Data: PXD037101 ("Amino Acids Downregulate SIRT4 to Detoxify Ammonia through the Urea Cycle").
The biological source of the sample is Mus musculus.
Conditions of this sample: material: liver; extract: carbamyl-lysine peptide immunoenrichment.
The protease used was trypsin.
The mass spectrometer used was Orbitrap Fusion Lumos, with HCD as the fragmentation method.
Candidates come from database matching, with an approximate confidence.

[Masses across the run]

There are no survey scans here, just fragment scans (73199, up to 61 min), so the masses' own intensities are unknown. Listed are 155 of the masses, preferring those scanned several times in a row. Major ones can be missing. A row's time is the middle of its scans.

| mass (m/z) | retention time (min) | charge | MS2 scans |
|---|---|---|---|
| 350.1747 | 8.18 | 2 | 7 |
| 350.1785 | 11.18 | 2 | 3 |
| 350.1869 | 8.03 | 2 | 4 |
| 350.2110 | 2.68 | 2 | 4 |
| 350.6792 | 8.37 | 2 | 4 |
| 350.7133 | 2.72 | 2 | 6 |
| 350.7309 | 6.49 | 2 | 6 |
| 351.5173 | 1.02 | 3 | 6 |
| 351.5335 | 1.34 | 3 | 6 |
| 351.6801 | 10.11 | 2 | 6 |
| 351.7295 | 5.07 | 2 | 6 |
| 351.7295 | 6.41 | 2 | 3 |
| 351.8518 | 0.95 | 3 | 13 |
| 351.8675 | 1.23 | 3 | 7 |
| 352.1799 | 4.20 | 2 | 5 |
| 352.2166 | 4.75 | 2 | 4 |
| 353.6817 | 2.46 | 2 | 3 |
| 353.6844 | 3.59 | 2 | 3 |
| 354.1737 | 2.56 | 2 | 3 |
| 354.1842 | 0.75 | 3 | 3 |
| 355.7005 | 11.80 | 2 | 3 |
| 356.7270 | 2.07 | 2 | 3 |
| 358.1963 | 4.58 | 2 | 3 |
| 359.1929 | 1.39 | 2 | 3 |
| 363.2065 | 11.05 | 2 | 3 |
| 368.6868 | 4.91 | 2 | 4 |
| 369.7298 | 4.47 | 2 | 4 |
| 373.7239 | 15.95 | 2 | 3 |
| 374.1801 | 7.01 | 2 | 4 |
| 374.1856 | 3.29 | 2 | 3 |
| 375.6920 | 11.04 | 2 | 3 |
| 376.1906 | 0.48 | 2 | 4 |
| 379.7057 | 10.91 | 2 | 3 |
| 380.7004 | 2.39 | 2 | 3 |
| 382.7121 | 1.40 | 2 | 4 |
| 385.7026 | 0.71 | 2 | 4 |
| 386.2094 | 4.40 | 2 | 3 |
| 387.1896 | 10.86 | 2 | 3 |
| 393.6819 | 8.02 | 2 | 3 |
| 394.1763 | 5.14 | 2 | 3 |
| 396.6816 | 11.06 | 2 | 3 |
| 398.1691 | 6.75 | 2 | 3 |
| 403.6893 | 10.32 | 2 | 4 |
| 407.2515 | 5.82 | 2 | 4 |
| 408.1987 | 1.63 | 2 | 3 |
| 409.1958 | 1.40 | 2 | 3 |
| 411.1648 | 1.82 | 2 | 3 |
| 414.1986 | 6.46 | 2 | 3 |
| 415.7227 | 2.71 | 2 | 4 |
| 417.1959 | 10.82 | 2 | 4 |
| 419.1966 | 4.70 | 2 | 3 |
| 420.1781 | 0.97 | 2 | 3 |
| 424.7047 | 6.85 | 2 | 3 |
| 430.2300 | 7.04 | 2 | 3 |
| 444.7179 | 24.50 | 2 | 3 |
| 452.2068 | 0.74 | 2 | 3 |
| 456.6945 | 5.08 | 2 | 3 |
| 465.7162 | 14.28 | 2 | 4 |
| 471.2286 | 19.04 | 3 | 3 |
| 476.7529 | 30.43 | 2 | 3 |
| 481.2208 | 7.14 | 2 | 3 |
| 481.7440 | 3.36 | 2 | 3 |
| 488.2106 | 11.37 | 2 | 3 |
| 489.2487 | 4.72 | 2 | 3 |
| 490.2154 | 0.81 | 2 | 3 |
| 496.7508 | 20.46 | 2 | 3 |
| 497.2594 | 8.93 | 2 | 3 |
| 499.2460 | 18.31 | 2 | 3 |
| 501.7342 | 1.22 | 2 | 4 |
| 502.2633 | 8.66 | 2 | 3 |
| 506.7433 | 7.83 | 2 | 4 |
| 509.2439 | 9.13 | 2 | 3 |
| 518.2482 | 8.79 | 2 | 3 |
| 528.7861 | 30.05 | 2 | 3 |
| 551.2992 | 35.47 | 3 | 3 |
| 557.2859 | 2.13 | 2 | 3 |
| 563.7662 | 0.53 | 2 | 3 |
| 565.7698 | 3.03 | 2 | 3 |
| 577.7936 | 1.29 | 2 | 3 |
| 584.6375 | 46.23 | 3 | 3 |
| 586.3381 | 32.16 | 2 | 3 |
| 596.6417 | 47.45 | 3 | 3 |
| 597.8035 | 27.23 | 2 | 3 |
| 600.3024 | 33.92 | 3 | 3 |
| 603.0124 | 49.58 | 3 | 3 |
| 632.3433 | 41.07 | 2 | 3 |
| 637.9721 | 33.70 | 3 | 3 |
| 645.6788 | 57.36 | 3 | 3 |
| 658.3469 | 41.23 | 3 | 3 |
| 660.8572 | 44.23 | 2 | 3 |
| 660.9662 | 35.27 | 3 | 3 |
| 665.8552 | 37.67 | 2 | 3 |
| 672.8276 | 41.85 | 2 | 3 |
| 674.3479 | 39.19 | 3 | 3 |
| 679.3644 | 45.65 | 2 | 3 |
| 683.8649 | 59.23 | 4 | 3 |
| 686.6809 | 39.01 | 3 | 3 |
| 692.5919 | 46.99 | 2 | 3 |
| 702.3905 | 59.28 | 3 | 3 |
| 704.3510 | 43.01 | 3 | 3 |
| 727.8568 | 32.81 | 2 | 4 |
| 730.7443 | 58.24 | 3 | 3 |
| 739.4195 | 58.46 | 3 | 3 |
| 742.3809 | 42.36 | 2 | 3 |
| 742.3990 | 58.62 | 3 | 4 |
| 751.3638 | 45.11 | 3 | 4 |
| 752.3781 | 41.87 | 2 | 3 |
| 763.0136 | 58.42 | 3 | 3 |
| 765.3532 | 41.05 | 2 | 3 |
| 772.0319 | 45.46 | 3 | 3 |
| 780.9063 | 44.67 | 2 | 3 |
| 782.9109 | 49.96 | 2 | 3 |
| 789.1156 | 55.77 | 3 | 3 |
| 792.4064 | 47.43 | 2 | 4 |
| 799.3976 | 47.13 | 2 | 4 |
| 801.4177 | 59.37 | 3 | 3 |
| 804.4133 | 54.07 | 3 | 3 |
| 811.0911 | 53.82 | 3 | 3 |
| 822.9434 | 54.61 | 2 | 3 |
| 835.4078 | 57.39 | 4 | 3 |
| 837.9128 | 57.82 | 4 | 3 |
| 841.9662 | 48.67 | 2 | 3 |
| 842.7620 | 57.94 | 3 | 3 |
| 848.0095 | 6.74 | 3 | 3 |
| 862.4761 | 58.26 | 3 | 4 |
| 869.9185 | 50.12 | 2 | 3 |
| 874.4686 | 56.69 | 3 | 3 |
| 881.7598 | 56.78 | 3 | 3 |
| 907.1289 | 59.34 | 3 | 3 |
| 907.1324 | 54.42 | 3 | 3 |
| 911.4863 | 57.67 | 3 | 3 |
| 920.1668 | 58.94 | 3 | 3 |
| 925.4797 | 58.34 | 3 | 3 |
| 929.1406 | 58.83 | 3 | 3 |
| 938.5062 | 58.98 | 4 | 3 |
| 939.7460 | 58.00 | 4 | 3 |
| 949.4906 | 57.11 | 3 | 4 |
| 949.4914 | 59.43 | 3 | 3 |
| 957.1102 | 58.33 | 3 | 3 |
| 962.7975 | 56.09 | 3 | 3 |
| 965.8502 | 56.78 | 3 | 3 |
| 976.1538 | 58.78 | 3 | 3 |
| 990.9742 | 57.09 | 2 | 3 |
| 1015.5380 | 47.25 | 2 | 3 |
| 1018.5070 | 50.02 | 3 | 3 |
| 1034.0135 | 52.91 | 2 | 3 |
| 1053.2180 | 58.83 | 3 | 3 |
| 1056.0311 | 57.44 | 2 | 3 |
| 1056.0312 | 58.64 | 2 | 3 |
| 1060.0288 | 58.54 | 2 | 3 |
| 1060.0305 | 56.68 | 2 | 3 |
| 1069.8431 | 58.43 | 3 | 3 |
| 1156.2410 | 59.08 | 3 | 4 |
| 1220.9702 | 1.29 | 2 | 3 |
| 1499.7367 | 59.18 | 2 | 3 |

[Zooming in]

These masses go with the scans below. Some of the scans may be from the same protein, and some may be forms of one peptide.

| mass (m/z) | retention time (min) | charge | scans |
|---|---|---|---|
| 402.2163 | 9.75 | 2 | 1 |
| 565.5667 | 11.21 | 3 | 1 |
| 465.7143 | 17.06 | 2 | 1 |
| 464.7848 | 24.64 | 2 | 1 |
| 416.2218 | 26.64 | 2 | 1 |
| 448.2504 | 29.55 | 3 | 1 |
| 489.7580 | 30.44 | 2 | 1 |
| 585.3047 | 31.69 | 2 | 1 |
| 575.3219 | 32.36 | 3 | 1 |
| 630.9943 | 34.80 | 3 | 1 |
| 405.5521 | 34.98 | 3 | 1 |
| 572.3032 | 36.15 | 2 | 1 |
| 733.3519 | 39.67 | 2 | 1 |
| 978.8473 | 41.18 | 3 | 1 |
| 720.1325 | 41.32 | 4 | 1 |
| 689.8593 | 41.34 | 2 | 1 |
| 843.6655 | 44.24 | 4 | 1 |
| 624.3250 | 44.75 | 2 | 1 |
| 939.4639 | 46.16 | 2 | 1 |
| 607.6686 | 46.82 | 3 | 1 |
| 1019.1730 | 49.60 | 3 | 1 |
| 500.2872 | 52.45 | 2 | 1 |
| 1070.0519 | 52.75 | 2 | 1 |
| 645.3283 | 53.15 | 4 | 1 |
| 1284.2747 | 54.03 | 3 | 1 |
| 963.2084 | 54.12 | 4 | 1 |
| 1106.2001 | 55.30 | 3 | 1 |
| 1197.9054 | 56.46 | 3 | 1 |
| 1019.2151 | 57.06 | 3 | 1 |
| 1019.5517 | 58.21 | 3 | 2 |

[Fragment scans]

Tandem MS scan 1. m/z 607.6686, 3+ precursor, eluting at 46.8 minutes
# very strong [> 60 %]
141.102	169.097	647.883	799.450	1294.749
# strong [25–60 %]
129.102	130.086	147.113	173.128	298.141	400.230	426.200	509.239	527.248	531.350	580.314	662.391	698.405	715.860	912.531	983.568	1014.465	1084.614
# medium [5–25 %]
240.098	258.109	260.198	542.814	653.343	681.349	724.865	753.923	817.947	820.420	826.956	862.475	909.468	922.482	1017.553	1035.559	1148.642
Interpretation: PAEQTPLTALHMASLIK, probability 0.99
What each peak is:
129.102 → y1-H2O
130.086 → y1-NH3
141.102 → a2
147.113 → y1
169.097 → b2
240.098 → int. EQ-H2O
258.109 → int. EQ
260.198 → y2
298.141 → b3
400.230 → y7++
426.200 → b4
509.239 → b5-H2O
527.248 → b5
531.350 → y5
542.814 → y10++
580.314 → b11++
647.883 → y12++
662.391 → y6
681.349 → b13++
698.405 → y13++
715.860 → b14-H2O++
724.865 → b14++
753.923 → y14-NH3++
799.450 → y7
817.947 → y15-H2O++
820.420 → b8-H2O
826.956 → y15++
862.475 → y16++
909.468 → b9
912.531 → y8
983.568 → y9
1084.614 → y10
1294.749 → y12

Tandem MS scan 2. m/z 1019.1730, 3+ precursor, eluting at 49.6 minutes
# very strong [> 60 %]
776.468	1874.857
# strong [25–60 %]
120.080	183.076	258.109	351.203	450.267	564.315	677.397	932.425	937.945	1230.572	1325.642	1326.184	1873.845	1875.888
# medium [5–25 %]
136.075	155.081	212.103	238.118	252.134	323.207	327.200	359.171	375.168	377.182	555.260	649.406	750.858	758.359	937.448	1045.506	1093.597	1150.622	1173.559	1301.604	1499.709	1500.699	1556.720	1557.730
Interpretation: EAGFPPGVVNIVPGYGPTAGGAISSHMDIDK selected as M+2, probability 0.80 or EAGFPPGVVN(deam)IVPGYGPTAGGAISSHMDIDK selected as M+1, probability 0.10
What each peak is (first sequence):
120.080 → Imm-F
136.075 → Imm-Y
183.076 → b2-H2O
252.134 → int. PPG
258.109 → b3
327.200 → int. VNI
351.203 → int. PPGV
375.168 → int. PGYG
564.315 → int. PPGVVN
758.359 → y6
932.425 → y8
937.448 → y19++
937.945 → y19++ 13C
1045.506 → y9
1173.559 → y11
1230.572 → y12
1301.604 → y13
1499.709 → y15
1556.720 → y16
1557.730 → y16 13C
1873.845 → y19
1874.857 → y19 13C

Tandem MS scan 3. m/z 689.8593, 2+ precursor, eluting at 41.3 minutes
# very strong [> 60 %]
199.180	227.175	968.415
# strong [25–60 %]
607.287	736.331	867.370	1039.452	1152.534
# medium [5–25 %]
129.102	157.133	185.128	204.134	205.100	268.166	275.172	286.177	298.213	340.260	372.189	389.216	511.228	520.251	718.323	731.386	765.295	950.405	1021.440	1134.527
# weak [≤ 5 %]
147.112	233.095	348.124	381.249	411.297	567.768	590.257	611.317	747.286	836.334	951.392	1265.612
Interpretation: LLLATMESMNAGK, probability 0.99
What each peak is:
129.102 → y1-H2O
147.112 → y1
157.133 → int. LA-CO
185.128 → int. LA
199.180 → a2
204.134 → y2
205.100 → int. TM-CO
227.175 → b2
233.095 → int. TM
268.166 → int. LAT-H2O
275.172 → y3
286.177 → int. LAT
298.213 → int. LLA
340.260 → b3
348.124 → int. MES
372.189 → y4-NH3
389.216 → y4
411.297 → b4
511.228 → y10-H2O++
520.251 → y5
567.768 → y11-H2O++
590.257 → y6-NH3
607.287 → y6
718.323 → y7-H2O
736.331 → y7
867.370 → y8
950.405 → y9-H2O
951.392 → y9-NH3
968.415 → y9
1021.440 → y10-H2O
1039.452 → y10
1134.527 → y11-H2O
1152.534 → y11
1265.612 → y12

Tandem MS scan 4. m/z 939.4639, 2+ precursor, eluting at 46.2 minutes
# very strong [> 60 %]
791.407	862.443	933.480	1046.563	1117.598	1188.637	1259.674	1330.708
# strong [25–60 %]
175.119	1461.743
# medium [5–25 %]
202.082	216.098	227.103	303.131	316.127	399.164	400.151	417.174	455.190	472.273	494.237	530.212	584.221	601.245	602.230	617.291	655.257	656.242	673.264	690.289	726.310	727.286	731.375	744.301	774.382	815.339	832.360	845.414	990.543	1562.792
Interpretation: NSNTMAAAALAAPSLGFDR, probability 0.99
What each peak is:
175.119 → y1
202.082 → b2
216.098 → int. NT
303.131 → int. SNT
316.127 → b3
399.164 → b4-H2O
400.151 → b4-NH3
417.174 → b4
494.237 → y4
601.245 → b6-H2O
602.230 → b6-NH3
617.291 → int. PSLGFD
673.264 → b7-NH3
690.289 → b7
731.375 → y15++
744.301 → b8-NH3
774.382 → y7-NH3
791.407 → y7
815.339 → b9-NH3
832.360 → b9
845.414 → y8-NH3
862.443 → y8
933.480 → y9
1046.563 → y10
1117.598 → y11
1188.637 → y12
1259.674 → y13
1330.708 → y14
1461.743 → y15
1562.792 → y16

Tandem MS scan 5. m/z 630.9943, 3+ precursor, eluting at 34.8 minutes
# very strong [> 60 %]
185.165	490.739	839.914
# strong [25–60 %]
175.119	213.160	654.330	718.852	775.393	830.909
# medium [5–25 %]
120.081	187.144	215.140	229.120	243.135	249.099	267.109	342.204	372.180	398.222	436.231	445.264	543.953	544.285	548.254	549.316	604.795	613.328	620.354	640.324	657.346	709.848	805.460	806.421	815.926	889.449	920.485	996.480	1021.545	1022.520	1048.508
Interpretation: LVELEVLDGHEPDGGRR, probability 0.99
What each peak is:
175.119 → y1
185.165 → a2
213.160 → b2
215.140 → int. EL-CO
229.120 → int. VE
243.135 → int. EL
249.099 → int. HE-H2O
267.109 → int. HE
342.204 → b3
372.180 → int. ELE
445.264 → y4
490.739 → y9++
548.254 → y10++
604.795 → y11++
640.324 → y6-NH3
654.330 → y12++
657.346 → y6
709.848 → y13-H2O++
718.852 → y13++
775.393 → y14++
830.909 → y15-H2O++
839.914 → y15++
889.449 → y16++

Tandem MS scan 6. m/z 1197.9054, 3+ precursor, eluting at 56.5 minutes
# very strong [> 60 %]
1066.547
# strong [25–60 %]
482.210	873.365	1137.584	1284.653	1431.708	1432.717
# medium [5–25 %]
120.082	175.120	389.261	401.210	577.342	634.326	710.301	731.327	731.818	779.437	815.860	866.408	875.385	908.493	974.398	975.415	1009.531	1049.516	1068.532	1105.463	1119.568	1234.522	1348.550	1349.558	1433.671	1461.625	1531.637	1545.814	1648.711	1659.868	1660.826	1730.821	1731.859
Interpretation: HSQEPMYTMENISVTLADLFFAGTETTSTTLR, probability 0.90
What each peak is:
120.082 → Imm-F
175.120 → y1
389.261 → y3
401.210 → int. TLAD
482.210 → b4
577.342 → y5
634.326 → y12-NH3++
710.301 → b6
731.327 → b12++
779.437 → y7
815.860 → b14-NH3++
873.365 → b7
908.493 → y8
974.398 → b8
1009.531 → y9
1049.516 → y10-NH3
1066.547 → y10
1105.463 → b9
1119.568 → y11-H2O
1137.584 → y11
1234.522 → b10
1284.653 → y12
1348.550 → b11
1349.558 → b11 13C
1431.708 → y13
1432.717 → y26-H2O++
1461.625 → b12
1531.637 → b13-NH3
1659.868 → y15

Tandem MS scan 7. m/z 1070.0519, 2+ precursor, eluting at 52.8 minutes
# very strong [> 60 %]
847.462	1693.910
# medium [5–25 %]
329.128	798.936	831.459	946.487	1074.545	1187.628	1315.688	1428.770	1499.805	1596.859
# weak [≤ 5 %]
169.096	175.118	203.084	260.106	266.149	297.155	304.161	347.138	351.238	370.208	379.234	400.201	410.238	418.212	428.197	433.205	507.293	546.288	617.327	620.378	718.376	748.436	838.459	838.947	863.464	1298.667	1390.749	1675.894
Interpretation: MAGSVPPALQLQDLTALEER, probability 0.90
What each peak is:
169.096 → int. PA
175.118 → y1
203.084 → b2
260.106 → b3
266.149 → int. PPA
304.161 → y2
329.128 → b4-H2O
347.138 → b4
370.208 → int. QLQ
379.234 → int. PPAL
410.238 → int. PALQ
428.197 → b5-H2O
433.205 → y3
507.293 → int. PPALQ
546.288 → y4
617.327 → y5
620.378 → int. PPALQL
718.376 → y6
798.936 → y14++
831.459 → y7
838.459 → y15-H2O++
838.947 → y15-NH3++
847.462 → y15++
946.487 → y8
1074.545 → y9
1187.628 → y10
1298.667 → y11-NH3
1315.688 → y11
1428.770 → y12
1499.805 → y13
1596.859 → y14
1675.894 → y15-H2O
1693.910 → y15

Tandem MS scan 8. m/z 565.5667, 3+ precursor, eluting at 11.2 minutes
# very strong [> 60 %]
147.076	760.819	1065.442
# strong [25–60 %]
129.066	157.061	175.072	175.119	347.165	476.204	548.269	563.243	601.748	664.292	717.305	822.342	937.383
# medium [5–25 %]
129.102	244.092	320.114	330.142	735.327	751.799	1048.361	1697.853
Interpretation: SSSSGSHQDSATSEGDR, probability 0.99
What each peak is:
147.076 → a2
157.061 → b2-H2O
175.072 → b2
175.119 → y1
244.092 → b3-H2O
330.142 → y3-NH3
347.165 → y3
476.204 → y4
563.243 → y5
601.748 → y11++
664.292 → y6
717.305 → y14++
735.327 → y7
751.799 → b16-H2O++
760.819 → y15++
937.383 → y9
1065.442 → y10

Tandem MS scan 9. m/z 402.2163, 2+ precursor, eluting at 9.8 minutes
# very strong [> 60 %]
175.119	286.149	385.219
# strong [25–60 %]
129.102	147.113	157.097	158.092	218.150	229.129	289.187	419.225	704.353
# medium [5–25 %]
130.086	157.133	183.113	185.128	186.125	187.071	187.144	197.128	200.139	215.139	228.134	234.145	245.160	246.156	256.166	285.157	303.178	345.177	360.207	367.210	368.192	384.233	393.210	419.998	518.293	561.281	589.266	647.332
Interpretation: VGEVGQSK, probability 0.99
What each peak is:
129.102 → a2
130.086 → y1-NH3
147.113 → y1
157.097 → b2
234.145 → y2
285.157 → int. VGQ
345.177 → y3-NH3
393.210 → p-H2O++
419.225 → y4
518.293 → y5
647.332 → y6
704.353 → y7

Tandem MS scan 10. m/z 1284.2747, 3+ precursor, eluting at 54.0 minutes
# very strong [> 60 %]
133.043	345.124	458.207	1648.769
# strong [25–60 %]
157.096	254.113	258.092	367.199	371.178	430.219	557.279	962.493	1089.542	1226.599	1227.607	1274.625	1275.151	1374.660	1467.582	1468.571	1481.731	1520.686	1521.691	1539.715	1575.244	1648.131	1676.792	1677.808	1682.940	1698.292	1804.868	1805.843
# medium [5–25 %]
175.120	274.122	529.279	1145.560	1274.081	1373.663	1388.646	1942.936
Interpretation: SPC(cam)IVFADADLDSAVEFAHQGVFFHQGQIC(cam)VAASR selected as M+1, probability 0.25 or SPC(cam)IVFADADLDSAVEFAHQ(deam)GVFFHQGQIC(cam)VAASR, probability 0.15 or SPC(cam)IVFADADLDSAVEFAHQGVFFHQGQ(deam)IC(cam)VAASR, probability 0.10 or SPC(cam)IVFADADLDSAVEFAHQGVFFHQ(deam)GQIC(cam)VAASR, probability 0.10 or other, probability 0.40
What each peak is (first sequence):
133.043 → Imm-C(cam)
157.096 → a2
175.120 → y1
345.124 → b3
458.207 → b4
529.279 → a5
557.279 → b5
1089.542 → y10
1226.599 → y11
1227.607 → y11 13C
1373.663 → y12
1374.660 → y12 13C
1804.868 → y16

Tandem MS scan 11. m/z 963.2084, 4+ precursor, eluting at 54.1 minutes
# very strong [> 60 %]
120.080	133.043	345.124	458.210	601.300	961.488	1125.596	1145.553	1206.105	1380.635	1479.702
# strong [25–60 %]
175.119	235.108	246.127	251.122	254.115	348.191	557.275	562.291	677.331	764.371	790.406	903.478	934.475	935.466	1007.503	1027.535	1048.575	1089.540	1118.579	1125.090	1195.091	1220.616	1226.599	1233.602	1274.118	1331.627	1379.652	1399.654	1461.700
Interpretation: SPC(cam)IVFADADLDSAVEFAHQGVFFHQGQIC(cam)VAASR, probability 0.60 or other, probability 0.40
What each peak is:
120.080 → Imm-F
133.043 → Imm-C(cam)
175.119 → y1
345.124 → b3
458.210 → b4
557.275 → b5
961.488 → y9
1089.540 → y10
1226.599 → y11

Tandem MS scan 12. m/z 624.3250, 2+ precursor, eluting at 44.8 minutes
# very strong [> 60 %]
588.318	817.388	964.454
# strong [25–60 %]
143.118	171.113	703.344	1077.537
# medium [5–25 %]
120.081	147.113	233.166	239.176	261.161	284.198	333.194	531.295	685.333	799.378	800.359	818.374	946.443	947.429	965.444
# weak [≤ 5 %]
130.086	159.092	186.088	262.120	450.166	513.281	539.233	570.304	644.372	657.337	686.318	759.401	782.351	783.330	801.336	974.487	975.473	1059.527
Interpretation: GIIFNN(deam)GPTWK, probability 0.99
What each peak is:
120.081 → Imm-F
130.086 → y1-NH3
143.118 → a2
147.113 → y1
159.092 → Imm-W
171.113 → b2
233.166 → int. IF-CO
261.161 → int. IF
262.120 → int. FN
284.198 → b3
333.194 → y2
513.281 → y4-H2O
531.295 → y4
570.304 → y5-H2O
588.318 → y5
685.333 → y6-H2O
686.318 → y6-NH3
703.344 → y6
799.378 → y7-H2O
800.359 → y7-NH3
817.388 → y7
946.443 → y8-H2O
947.429 → y8-NH3
964.454 → y8
1059.527 → y9-H2O
1077.537 → y9

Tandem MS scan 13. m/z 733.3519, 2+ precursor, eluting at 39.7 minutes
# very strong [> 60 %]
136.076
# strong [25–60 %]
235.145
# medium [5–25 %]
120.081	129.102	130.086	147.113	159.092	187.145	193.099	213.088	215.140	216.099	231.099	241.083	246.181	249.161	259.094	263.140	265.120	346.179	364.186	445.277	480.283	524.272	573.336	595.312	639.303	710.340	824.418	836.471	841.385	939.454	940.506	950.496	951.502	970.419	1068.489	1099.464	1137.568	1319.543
Interpretation: EEAWDYVQAQVK, probability 0.99
What each peak is:
129.102 → y1-H2O
130.086 → y1-NH3
136.076 → Imm-Y
147.113 → y1
159.092 → Imm-W
231.099 → a2
241.083 → b2-H2O
246.181 → y2
259.094 → b2
445.277 → y4
573.336 → y5
950.496 → y8

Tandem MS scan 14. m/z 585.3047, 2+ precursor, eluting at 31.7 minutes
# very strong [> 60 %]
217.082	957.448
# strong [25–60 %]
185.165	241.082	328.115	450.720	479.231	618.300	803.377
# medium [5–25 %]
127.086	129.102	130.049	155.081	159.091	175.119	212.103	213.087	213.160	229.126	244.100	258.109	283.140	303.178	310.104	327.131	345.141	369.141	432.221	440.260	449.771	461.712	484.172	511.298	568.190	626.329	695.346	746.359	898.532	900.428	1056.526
Interpretation: LVGPGQWEGAR, probability 0.99
What each peak is:
127.086 → int. GP-CO
155.081 → int. GP
159.091 → Imm-W
175.119 → y1
185.165 → a2
212.103 → int. GPG
213.160 → b2
258.109 → int. EGA
283.140 → int. PGQ
303.178 → y3
432.221 → y4
450.720 → y8++
479.231 → y9++
618.300 → y5
746.359 → y6
803.377 → y7
900.428 → y8
957.448 → y9
1056.526 → y10

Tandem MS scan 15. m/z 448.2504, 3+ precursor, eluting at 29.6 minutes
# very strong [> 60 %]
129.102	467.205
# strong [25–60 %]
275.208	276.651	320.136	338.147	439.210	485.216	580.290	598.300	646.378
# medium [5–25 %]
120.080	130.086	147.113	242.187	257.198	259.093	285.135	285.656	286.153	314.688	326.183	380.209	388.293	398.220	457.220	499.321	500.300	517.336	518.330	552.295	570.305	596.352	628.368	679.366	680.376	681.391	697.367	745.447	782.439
Interpretation: EAHFLVEELKK, probability 0.99
What each peak is:
120.080 → Imm-F
129.102 → y1-H2O
130.086 → y1-NH3
147.113 → y1
242.187 → int. LK
257.198 → y2-H2O
259.093 → int. EE
275.208 → y2
285.135 → int. HF
314.688 → y5-H2O++
320.136 → b3-H2O
338.147 → b3
388.293 → y3
398.220 → int. HFL
457.220 → a4
467.205 → b4-H2O
485.216 → b4
499.321 → y4-H2O
517.336 → y4
570.305 → a5
580.290 → b5-H2O
598.300 → b5
628.368 → y5-H2O
646.378 → y5
697.367 → b6
745.447 → y6

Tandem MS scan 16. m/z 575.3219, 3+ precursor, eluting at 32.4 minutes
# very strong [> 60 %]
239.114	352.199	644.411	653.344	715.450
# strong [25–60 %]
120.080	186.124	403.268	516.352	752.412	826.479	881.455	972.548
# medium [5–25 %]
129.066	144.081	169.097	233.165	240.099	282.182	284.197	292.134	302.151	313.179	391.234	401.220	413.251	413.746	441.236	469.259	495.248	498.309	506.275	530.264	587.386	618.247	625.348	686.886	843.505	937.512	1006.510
Interpretation: THLPGFVEQAGALK(cam)AK, probability 0.35 or THLPGFVEQAGALKAK(cam), probability 0.35 or other, probability 0.30
What each peak is (first sequence):
120.080 → Imm-F
129.066 → int. AG
239.114 → b2
302.151 → int. PGF
352.199 → b3
401.220 → int. PGFV
403.268 → y3
413.746 → y8-NH3++
441.236 → b8++
506.275 → b5
516.352 → y4
530.264 → int. PGFVE
587.386 → y5
625.348 → a6
644.411 → y6
653.344 → b6
686.886 → y13++
715.450 → y7
752.412 → b7
826.479 → y8-NH3
843.505 → y8
881.455 → b8
972.548 → y9

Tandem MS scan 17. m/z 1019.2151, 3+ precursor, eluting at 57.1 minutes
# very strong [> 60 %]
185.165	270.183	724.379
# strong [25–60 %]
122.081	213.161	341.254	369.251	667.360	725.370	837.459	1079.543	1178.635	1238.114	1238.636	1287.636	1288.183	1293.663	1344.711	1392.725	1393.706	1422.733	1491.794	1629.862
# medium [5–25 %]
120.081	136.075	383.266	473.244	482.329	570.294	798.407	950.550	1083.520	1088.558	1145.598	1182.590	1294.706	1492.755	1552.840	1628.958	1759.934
Interpretation: VIGVLVADLSLTDMHVVDVELLGPPGPSGR, probability 0.90
What each peak is:
185.165 → a2
213.161 → b2
270.183 → b3
341.254 → a4
369.251 → b4
383.266 → int. IGVL
473.244 → y5
482.329 → b5
570.294 → y6
667.360 → y7
724.379 → y8
837.459 → y9
950.550 → y10
1079.543 → y21-H2O++
1088.558 → y21++
1178.635 → y12
1238.114 → y24++
1293.663 → y13
1392.725 → y14
1491.794 → y15
1759.934 → y17

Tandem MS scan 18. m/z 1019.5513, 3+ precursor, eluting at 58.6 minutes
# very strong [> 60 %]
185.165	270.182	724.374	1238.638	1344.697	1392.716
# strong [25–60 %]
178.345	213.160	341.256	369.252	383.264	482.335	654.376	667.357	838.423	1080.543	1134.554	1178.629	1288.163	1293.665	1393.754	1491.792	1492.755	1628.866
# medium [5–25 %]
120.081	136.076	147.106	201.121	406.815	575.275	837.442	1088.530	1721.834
Interpretation: unidentified

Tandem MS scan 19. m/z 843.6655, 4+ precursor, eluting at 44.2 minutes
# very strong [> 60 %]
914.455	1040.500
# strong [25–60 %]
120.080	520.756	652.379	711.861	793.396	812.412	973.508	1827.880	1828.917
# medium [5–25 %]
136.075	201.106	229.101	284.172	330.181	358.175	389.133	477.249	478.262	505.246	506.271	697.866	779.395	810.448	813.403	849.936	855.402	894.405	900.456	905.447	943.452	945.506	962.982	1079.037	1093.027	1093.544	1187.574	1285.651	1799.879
Interpretation: ERPQVLSYPGTGHYIEPPYFPMC(cam)PASLHK, probability 0.99
What each peak is:
120.080 → Imm-F
136.075 → Imm-Y
201.106 → int. PM-CO
229.101 → int. PM
284.172 → y2
358.175 → int. PPY
389.133 → int. PMC(cam)
505.246 → int. PPYF
506.271 → int. PASLH
520.756 → y9++
652.379 → y6
711.861 → b13++
793.396 → b14++
810.448 → b7
812.412 → y7
849.936 → b15++
905.447 → b16-H2O++
914.455 → b16++
943.452 → y8
962.982 → b17++
973.508 → b8
1040.500 → y9
1187.574 → y10
1285.651 → b12

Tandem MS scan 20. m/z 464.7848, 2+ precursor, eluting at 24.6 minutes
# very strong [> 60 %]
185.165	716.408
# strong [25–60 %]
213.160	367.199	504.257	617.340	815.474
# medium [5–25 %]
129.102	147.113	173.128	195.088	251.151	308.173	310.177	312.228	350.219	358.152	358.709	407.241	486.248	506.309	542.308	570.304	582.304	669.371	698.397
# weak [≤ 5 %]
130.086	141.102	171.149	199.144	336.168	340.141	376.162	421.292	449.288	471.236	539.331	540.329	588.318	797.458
Interpretation: IVVLHGYK, probability 0.99
What each peak is:
129.102 → y1-H2O
130.086 → y1-NH3
147.113 → y1
171.149 → int. VV-CO
185.165 → a2
195.088 → int. HG
199.144 → int. VV
213.160 → b2
251.151 → int. LH
308.173 → int. LHG
310.177 → y2
312.228 → b3
350.219 → int. VLH
358.152 → int. HGY
358.709 → y6++
367.199 → y3
407.241 → int. VLHG
449.288 → int. VVLH
471.236 → int. LHGY
486.248 → y4-H2O
504.257 → y4
617.340 → y5
716.408 → y6
815.474 → y7

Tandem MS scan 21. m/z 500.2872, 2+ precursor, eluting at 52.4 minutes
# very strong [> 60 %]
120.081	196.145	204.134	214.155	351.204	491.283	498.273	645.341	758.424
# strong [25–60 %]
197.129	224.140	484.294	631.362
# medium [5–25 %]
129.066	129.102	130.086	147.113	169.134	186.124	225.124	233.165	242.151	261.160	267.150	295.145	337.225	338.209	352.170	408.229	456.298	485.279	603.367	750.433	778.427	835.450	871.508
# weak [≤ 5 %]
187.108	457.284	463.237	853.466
Interpretation: QILFFFGK, probability 0.99
What each peak is:
120.081 → Imm-F
129.102 → y1-H2O
130.086 → y1-NH3
147.113 → y1
186.124 → y2-H2O
187.108 → y2-NH3
204.134 → y2
214.155 → a2
224.140 → b2-H2O
225.124 → b2-NH3
233.165 → int. LF-CO
242.151 → b2
261.160 → int. LF
267.150 → int. FF-CO
295.145 → int. FF
337.225 → b3-H2O
338.209 → b3-NH3
351.204 → y3
408.229 → int. LFF
484.294 → b4-H2O
485.279 → b4-NH3
491.283 → p-H2O++
498.273 → y4
631.362 → b5-H2O
645.341 → y5
758.424 → y6
778.427 → b6-H2O
835.450 → b7-H2O
853.466 → b7
871.508 → y7

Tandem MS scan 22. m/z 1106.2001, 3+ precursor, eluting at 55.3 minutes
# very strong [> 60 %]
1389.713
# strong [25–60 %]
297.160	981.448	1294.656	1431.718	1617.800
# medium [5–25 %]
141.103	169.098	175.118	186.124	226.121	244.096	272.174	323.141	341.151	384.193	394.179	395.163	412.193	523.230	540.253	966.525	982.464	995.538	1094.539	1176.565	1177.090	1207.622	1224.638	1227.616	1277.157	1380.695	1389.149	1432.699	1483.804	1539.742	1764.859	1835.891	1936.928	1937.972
Interpretation: ENPAQPGAVTGSATVTAFWHSLLGC(cam)C(cam)QLTSR, probability 0.60 or other, probability 0.40
What each peak is:
175.118 → y1
226.121 → int. PGA
244.096 → b2
297.160 → int. PAQ
323.141 → b3-H2O
341.151 → b3
384.193 → a4
394.179 → b4-H2O
395.163 → b4-NH3
412.193 → b4
523.230 → b5-NH3
540.253 → b5
981.448 → y8
1094.539 → y9
1176.565 → y21++
1207.622 → y10
1294.656 → y11
1380.695 → b15
1431.718 → y12
1617.800 → y13
1764.859 → y14
1835.891 → y15
1936.928 → y16

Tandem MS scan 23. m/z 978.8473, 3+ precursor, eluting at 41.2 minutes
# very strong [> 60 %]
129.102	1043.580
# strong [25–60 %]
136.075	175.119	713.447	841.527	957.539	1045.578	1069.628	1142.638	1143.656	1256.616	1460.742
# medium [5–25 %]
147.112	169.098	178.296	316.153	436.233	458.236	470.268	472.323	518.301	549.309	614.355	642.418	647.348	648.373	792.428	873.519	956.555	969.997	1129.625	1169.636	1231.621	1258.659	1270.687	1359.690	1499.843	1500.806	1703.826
Interpretation: HANLLVGSPSALADQTTEQQLLEASK(cam)R, probability 0.40 or other, probability 0.60
What each peak is:
175.119 → y1
436.233 → b4
518.301 → y4
549.309 → b5
647.348 → y5
648.373 → b6
792.428 → b8
873.519 → y7
1129.625 → y9
1142.638 → b12-H2O
1258.659 → y10
1359.690 → y11
1460.742 → y12
1703.826 → y14

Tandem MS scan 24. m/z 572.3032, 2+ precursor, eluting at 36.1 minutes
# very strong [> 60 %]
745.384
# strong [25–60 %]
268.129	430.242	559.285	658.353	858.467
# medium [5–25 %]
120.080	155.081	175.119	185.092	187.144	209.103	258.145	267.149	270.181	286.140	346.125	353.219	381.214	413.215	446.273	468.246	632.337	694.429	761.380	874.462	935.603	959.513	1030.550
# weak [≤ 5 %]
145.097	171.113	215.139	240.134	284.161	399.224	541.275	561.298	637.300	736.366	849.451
Interpretation: (ac)-AATLSVEPTGR, probability 0.99
What each peak is:
175.119 → y1
185.092 → b2
187.144 → int. TL-CO
215.139 → int. TL
258.145 → a3
268.129 → b3-H2O
286.140 → b3
381.214 → b4-H2O
399.224 → b4
413.215 → y4-NH3
430.242 → y4
468.246 → b5-H2O
541.275 → y5-H2O
559.285 → y5
658.353 → y6
745.384 → y7
858.467 → y8
959.513 → y9
1030.550 → y10

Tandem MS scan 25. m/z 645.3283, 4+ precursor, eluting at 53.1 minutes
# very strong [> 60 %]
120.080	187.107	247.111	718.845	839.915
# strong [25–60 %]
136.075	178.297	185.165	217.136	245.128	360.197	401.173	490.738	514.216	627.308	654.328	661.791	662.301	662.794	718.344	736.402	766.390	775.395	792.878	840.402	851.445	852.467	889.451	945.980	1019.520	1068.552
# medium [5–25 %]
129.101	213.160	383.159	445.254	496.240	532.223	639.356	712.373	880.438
Compared with scan 5, this peptide measures about 687.32 Da heavier. Shared peaks include that scan's y9++, y12++, y13++, y14++, y15++ and y16++.
Interpretation: DVQTPFLVELEVLDGHEPDGGRR, probability 0.90
What each peak is:
120.080 → Imm-F
185.165 → int. LV-CO
187.107 → a2
213.160 → int. LV
217.136 → int. PF-CO
245.128 → int. PF
490.738 → y9++
654.328 → y12++
712.373 → y19+++
718.845 → y13++
766.390 → y14-H2O++
775.395 → y14++
839.915 → y15++
880.438 → y16-H2O++
889.451 → y16++
945.980 → y17++
1019.520 → y18++

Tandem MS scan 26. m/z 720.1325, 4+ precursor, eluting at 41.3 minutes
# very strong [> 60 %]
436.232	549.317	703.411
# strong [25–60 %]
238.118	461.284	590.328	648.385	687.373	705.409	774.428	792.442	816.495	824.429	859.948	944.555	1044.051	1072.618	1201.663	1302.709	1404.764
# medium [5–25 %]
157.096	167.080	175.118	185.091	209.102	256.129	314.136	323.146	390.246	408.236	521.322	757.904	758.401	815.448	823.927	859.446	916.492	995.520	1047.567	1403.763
Interpretation: HANLLVGSPSALADQTTEQQLLEASKR, probability 0.99
What each peak is:
157.096 → int. VG
175.118 → y1
209.102 → b2
238.118 → int. PSA-H2O
256.129 → int. PSA
323.146 → b3
390.246 → y3
408.236 → a4
436.232 → b4
461.284 → y4
521.322 → a5
549.317 → b5
590.328 → y5
648.385 → b6
703.411 → y6
705.409 → b7
757.904 → y13-NH3++
758.401 → y13-NH3++ 13C
774.428 → b8-H2O
792.442 → b8
816.495 → y7
823.927 → y14++
824.429 → y14++ 13C
859.446 → y15++
859.948 → y15++ 13C
944.555 → y8
1047.567 → b11
1072.618 → y9
1201.663 → y10
1302.709 → y11
1403.763 → y12
1404.764 → y12 13C

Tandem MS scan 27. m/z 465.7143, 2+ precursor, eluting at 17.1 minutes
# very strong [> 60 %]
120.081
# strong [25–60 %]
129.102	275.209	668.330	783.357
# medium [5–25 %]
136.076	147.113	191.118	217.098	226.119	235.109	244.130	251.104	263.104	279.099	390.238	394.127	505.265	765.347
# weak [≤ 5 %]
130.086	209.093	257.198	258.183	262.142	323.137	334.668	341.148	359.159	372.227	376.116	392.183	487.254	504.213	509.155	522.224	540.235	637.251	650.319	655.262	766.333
Interpretation: FDYDDKK, probability 0.99
What each peak is:
120.081 → Imm-F
129.102 → y1-H2O
130.086 → y1-NH3
136.076 → Imm-Y
147.113 → y1
235.109 → a2
244.130 → y4-H2O++
251.104 → int. DY-CO
257.198 → y2-H2O
258.183 → y2-NH3
263.104 → b2
275.209 → y2
279.099 → int. DY
334.668 → y5++
359.159 → int. DDK
372.227 → y3-H2O
390.238 → y3
392.183 → y6++
394.127 → int. DYD
487.254 → y4-H2O
505.265 → y4
509.155 → int. DYDD
522.224 → int. YDDK
650.319 → y5-H2O
668.330 → y5
765.347 → y6-H2O
766.333 → y6-NH3
783.357 → y6

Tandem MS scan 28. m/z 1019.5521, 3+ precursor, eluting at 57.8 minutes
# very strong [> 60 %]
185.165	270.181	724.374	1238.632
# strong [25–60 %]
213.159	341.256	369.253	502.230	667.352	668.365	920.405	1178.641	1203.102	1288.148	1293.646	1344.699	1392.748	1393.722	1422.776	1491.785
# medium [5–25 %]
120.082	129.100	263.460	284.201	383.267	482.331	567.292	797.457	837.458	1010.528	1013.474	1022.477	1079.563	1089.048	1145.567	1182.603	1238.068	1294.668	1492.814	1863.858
Interpretation: unknown

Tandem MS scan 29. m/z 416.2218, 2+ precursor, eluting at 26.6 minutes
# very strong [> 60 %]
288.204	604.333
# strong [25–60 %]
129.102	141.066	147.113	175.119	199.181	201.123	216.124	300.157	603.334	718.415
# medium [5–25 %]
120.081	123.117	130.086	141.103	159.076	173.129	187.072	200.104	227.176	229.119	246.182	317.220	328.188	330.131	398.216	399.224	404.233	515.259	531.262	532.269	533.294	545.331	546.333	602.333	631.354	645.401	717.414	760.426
Interpretation: AQIDAWK, probability 0.65 or other, probability 0.35
What each peak is:
129.102 → y1-H2O
130.086 → y1-NH3
147.113 → y1
200.104 → b2
404.233 → y3

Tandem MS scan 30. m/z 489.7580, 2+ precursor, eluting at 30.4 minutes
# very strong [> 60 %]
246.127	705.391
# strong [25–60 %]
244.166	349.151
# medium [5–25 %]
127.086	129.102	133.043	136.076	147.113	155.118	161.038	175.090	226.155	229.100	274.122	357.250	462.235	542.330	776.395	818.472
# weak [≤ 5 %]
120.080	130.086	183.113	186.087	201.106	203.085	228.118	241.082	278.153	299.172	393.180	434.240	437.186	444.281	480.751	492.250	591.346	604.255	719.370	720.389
Interpretation: C(cam)LVQSFPK, probability 0.90
What each peak is:
120.080 → Imm-F
129.102 → y1-H2O
130.086 → y1-NH3
133.043 → a1
147.113 → y1
226.155 → y2-H2O
244.166 → y2
246.127 → a2
274.122 → b2
462.235 → int. VQSF
480.751 → p-H2O++
705.391 → y6
818.472 → y7

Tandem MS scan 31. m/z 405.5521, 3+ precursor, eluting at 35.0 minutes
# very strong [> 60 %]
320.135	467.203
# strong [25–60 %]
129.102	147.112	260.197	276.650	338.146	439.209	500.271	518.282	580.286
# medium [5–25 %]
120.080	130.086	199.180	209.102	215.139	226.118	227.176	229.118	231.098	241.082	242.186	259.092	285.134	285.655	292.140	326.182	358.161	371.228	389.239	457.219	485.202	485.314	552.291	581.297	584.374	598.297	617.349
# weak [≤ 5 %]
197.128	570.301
Relative to scan 15, this peptide measures about 128.09 Da lighter. Shared peaks include scan 15's b3, b5 and y1. Shifted by that mass: scan 15's y3 to 260.197 (y2 here), y4 to 389.239 (y3 here), y5 to 518.282 (y4 here), y6 to 617.349 (y5 here).
Interpretation: EAHFLVEELK, probability 0.99
What each peak is:
120.080 → Imm-F
129.102 → y1-H2O
130.086 → y1-NH3
147.112 → y1
209.102 → int. AH
229.118 → int. VE
231.098 → int. EE-CO
241.082 → int. EE-H2O
242.186 → y2-H2O
259.092 → int. EE
260.197 → y2
285.134 → int. HF
320.135 → b3-H2O
338.146 → b3
358.161 → int. VEE
371.228 → y3-H2O
389.239 → y3
467.203 → b4-H2O
500.271 → y4-H2O
518.282 → y4
570.301 → a5
580.286 → b5-H2O
598.297 → b5
617.349 → y5

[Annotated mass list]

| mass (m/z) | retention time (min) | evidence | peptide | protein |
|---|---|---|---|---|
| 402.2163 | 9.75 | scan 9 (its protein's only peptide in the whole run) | VGEVGQSK | Parp3 (rests on one peptide) |
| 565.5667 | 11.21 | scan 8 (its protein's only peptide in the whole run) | SSSSGSHQDSATSEGDR | Cdkn2aip (rests on one peptide) |
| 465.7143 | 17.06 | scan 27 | FDYDDKK | Cyp2e1 |
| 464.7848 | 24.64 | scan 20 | IVVLHGYK | Cyp2e1 |
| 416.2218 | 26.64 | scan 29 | AQIDAWK (uncertain) | Acot4, if the peptide is right |
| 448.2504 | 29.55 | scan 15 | EAHFLVEELKK | Cyp2e1 |
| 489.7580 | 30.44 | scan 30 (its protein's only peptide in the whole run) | C(cam)LVQSFPK | Nwd2 (rests on one peptide) |
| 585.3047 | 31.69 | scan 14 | LVGPGQWEGAR | Fmo2 |
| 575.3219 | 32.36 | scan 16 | THLPGFVEQAGALK(cam)AK (only a guess) | Prdx5, if the peptide is right |
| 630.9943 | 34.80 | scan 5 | LVELEVLDGHEPDGGRR | Acot4 |
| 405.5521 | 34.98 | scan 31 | EAHFLVEELK | Cyp2e1 |
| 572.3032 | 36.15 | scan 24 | (ac)-AATLSVEPTGR | Acot4 |
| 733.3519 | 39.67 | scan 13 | EEAWDYVQAQVK | Cd82 |
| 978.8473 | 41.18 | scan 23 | HANLLVGSPSALADQTTEQQLLEASK(cam)R (only a guess) | Aspdh, if the peptide is right |
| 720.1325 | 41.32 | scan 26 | HANLLVGSPSALADQTTEQQLLEASKR | Aspdh |
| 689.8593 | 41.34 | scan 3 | LLLATMESMNAGK | Aldh1a7 |
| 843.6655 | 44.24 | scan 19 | ERPQVLSYPGTGHYIEPPYFPMC(cam)PASLHK | Acot4 |
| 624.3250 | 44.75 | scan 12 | GIIFNN(deam)GPTWK | Cyp2e1 |
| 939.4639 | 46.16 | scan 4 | NSNTMAAAALAAPSLGFDR | Aspdh |
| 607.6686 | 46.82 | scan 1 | PAEQTPLTALHMASLIK | Aldh1a7 |
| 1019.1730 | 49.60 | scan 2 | EAGFPPGVVNIVPGYGPTAGGAISSHMDIDK selected as M+2 (uncertain) | Aldh1a7 |
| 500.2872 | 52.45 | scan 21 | QILFFFGK | Acot4 |
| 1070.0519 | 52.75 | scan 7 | MAGSVPPALQLQDLTALEER | Aspdh |
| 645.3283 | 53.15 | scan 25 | DVQTPFLVELEVLDGHEPDGGRR | Acot4 |
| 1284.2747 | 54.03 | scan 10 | SPC(cam)IVFADADLDSAVEFAHQGVFFHQGQIC(cam)VAASR selected as M+1 (only a guess) | Aldh1a7, if the peptide is right |
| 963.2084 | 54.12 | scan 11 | SPC(cam)IVFADADLDSAVEFAHQGVFFHQGQIC(cam)VAASR (uncertain) | Aldh1a7, if the peptide is right |
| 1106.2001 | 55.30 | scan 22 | ENPAQPGAVTGSATVTAFWHSLLGC(cam)C(cam)QLTSR (uncertain) | Aspdh, if the peptide is right |
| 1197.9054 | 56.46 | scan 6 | HSQEPMYTMENISVTLADLFFAGTETTSTTLR | Cyp2e1 |
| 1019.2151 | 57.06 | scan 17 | VIGVLVADLSLTDMHVVDVELLGPPGPSGR | Aspdh |
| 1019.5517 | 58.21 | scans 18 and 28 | unknown | - |

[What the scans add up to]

- Scans 1, 2 and 3: 3 peptides of Aldehyde dehydrogenase, cytosolic 1 (Aldh1a7, O35945). These scans cover residues 101-113 and 194-241 of its 501 residues. Scans 10 and 11 may belong here too.
- Scans 4, 7, 17 and 26: 4 peptides of Aspartate dehydrogenase domain-containing protein (Aspdh, Q9DCQ2). These scans cover residues 51-70, 94-120 and 194-242 of its 287 residues. Scans 22 and 23 may belong here too.
- Scans 5, 19, 21, 24 and 25: 5 peptides of Peroxisomal succinyl-coenzyme A thioesterase (Acot4, Q8BWN8). These scans cover residues 2-12, 97-119, 348-376 and 401-408 of its 421 residues. Scan 29 may belong here too.
- Scans 6, 12, 15, 20, 27 and 31: 6 peptides of Cytochrome P450 2E1 (Cyp2e1, Q05421). These scans cover residues 77-84, 113-123, 150-160, 189-195 and 278-309 of its 493 residues.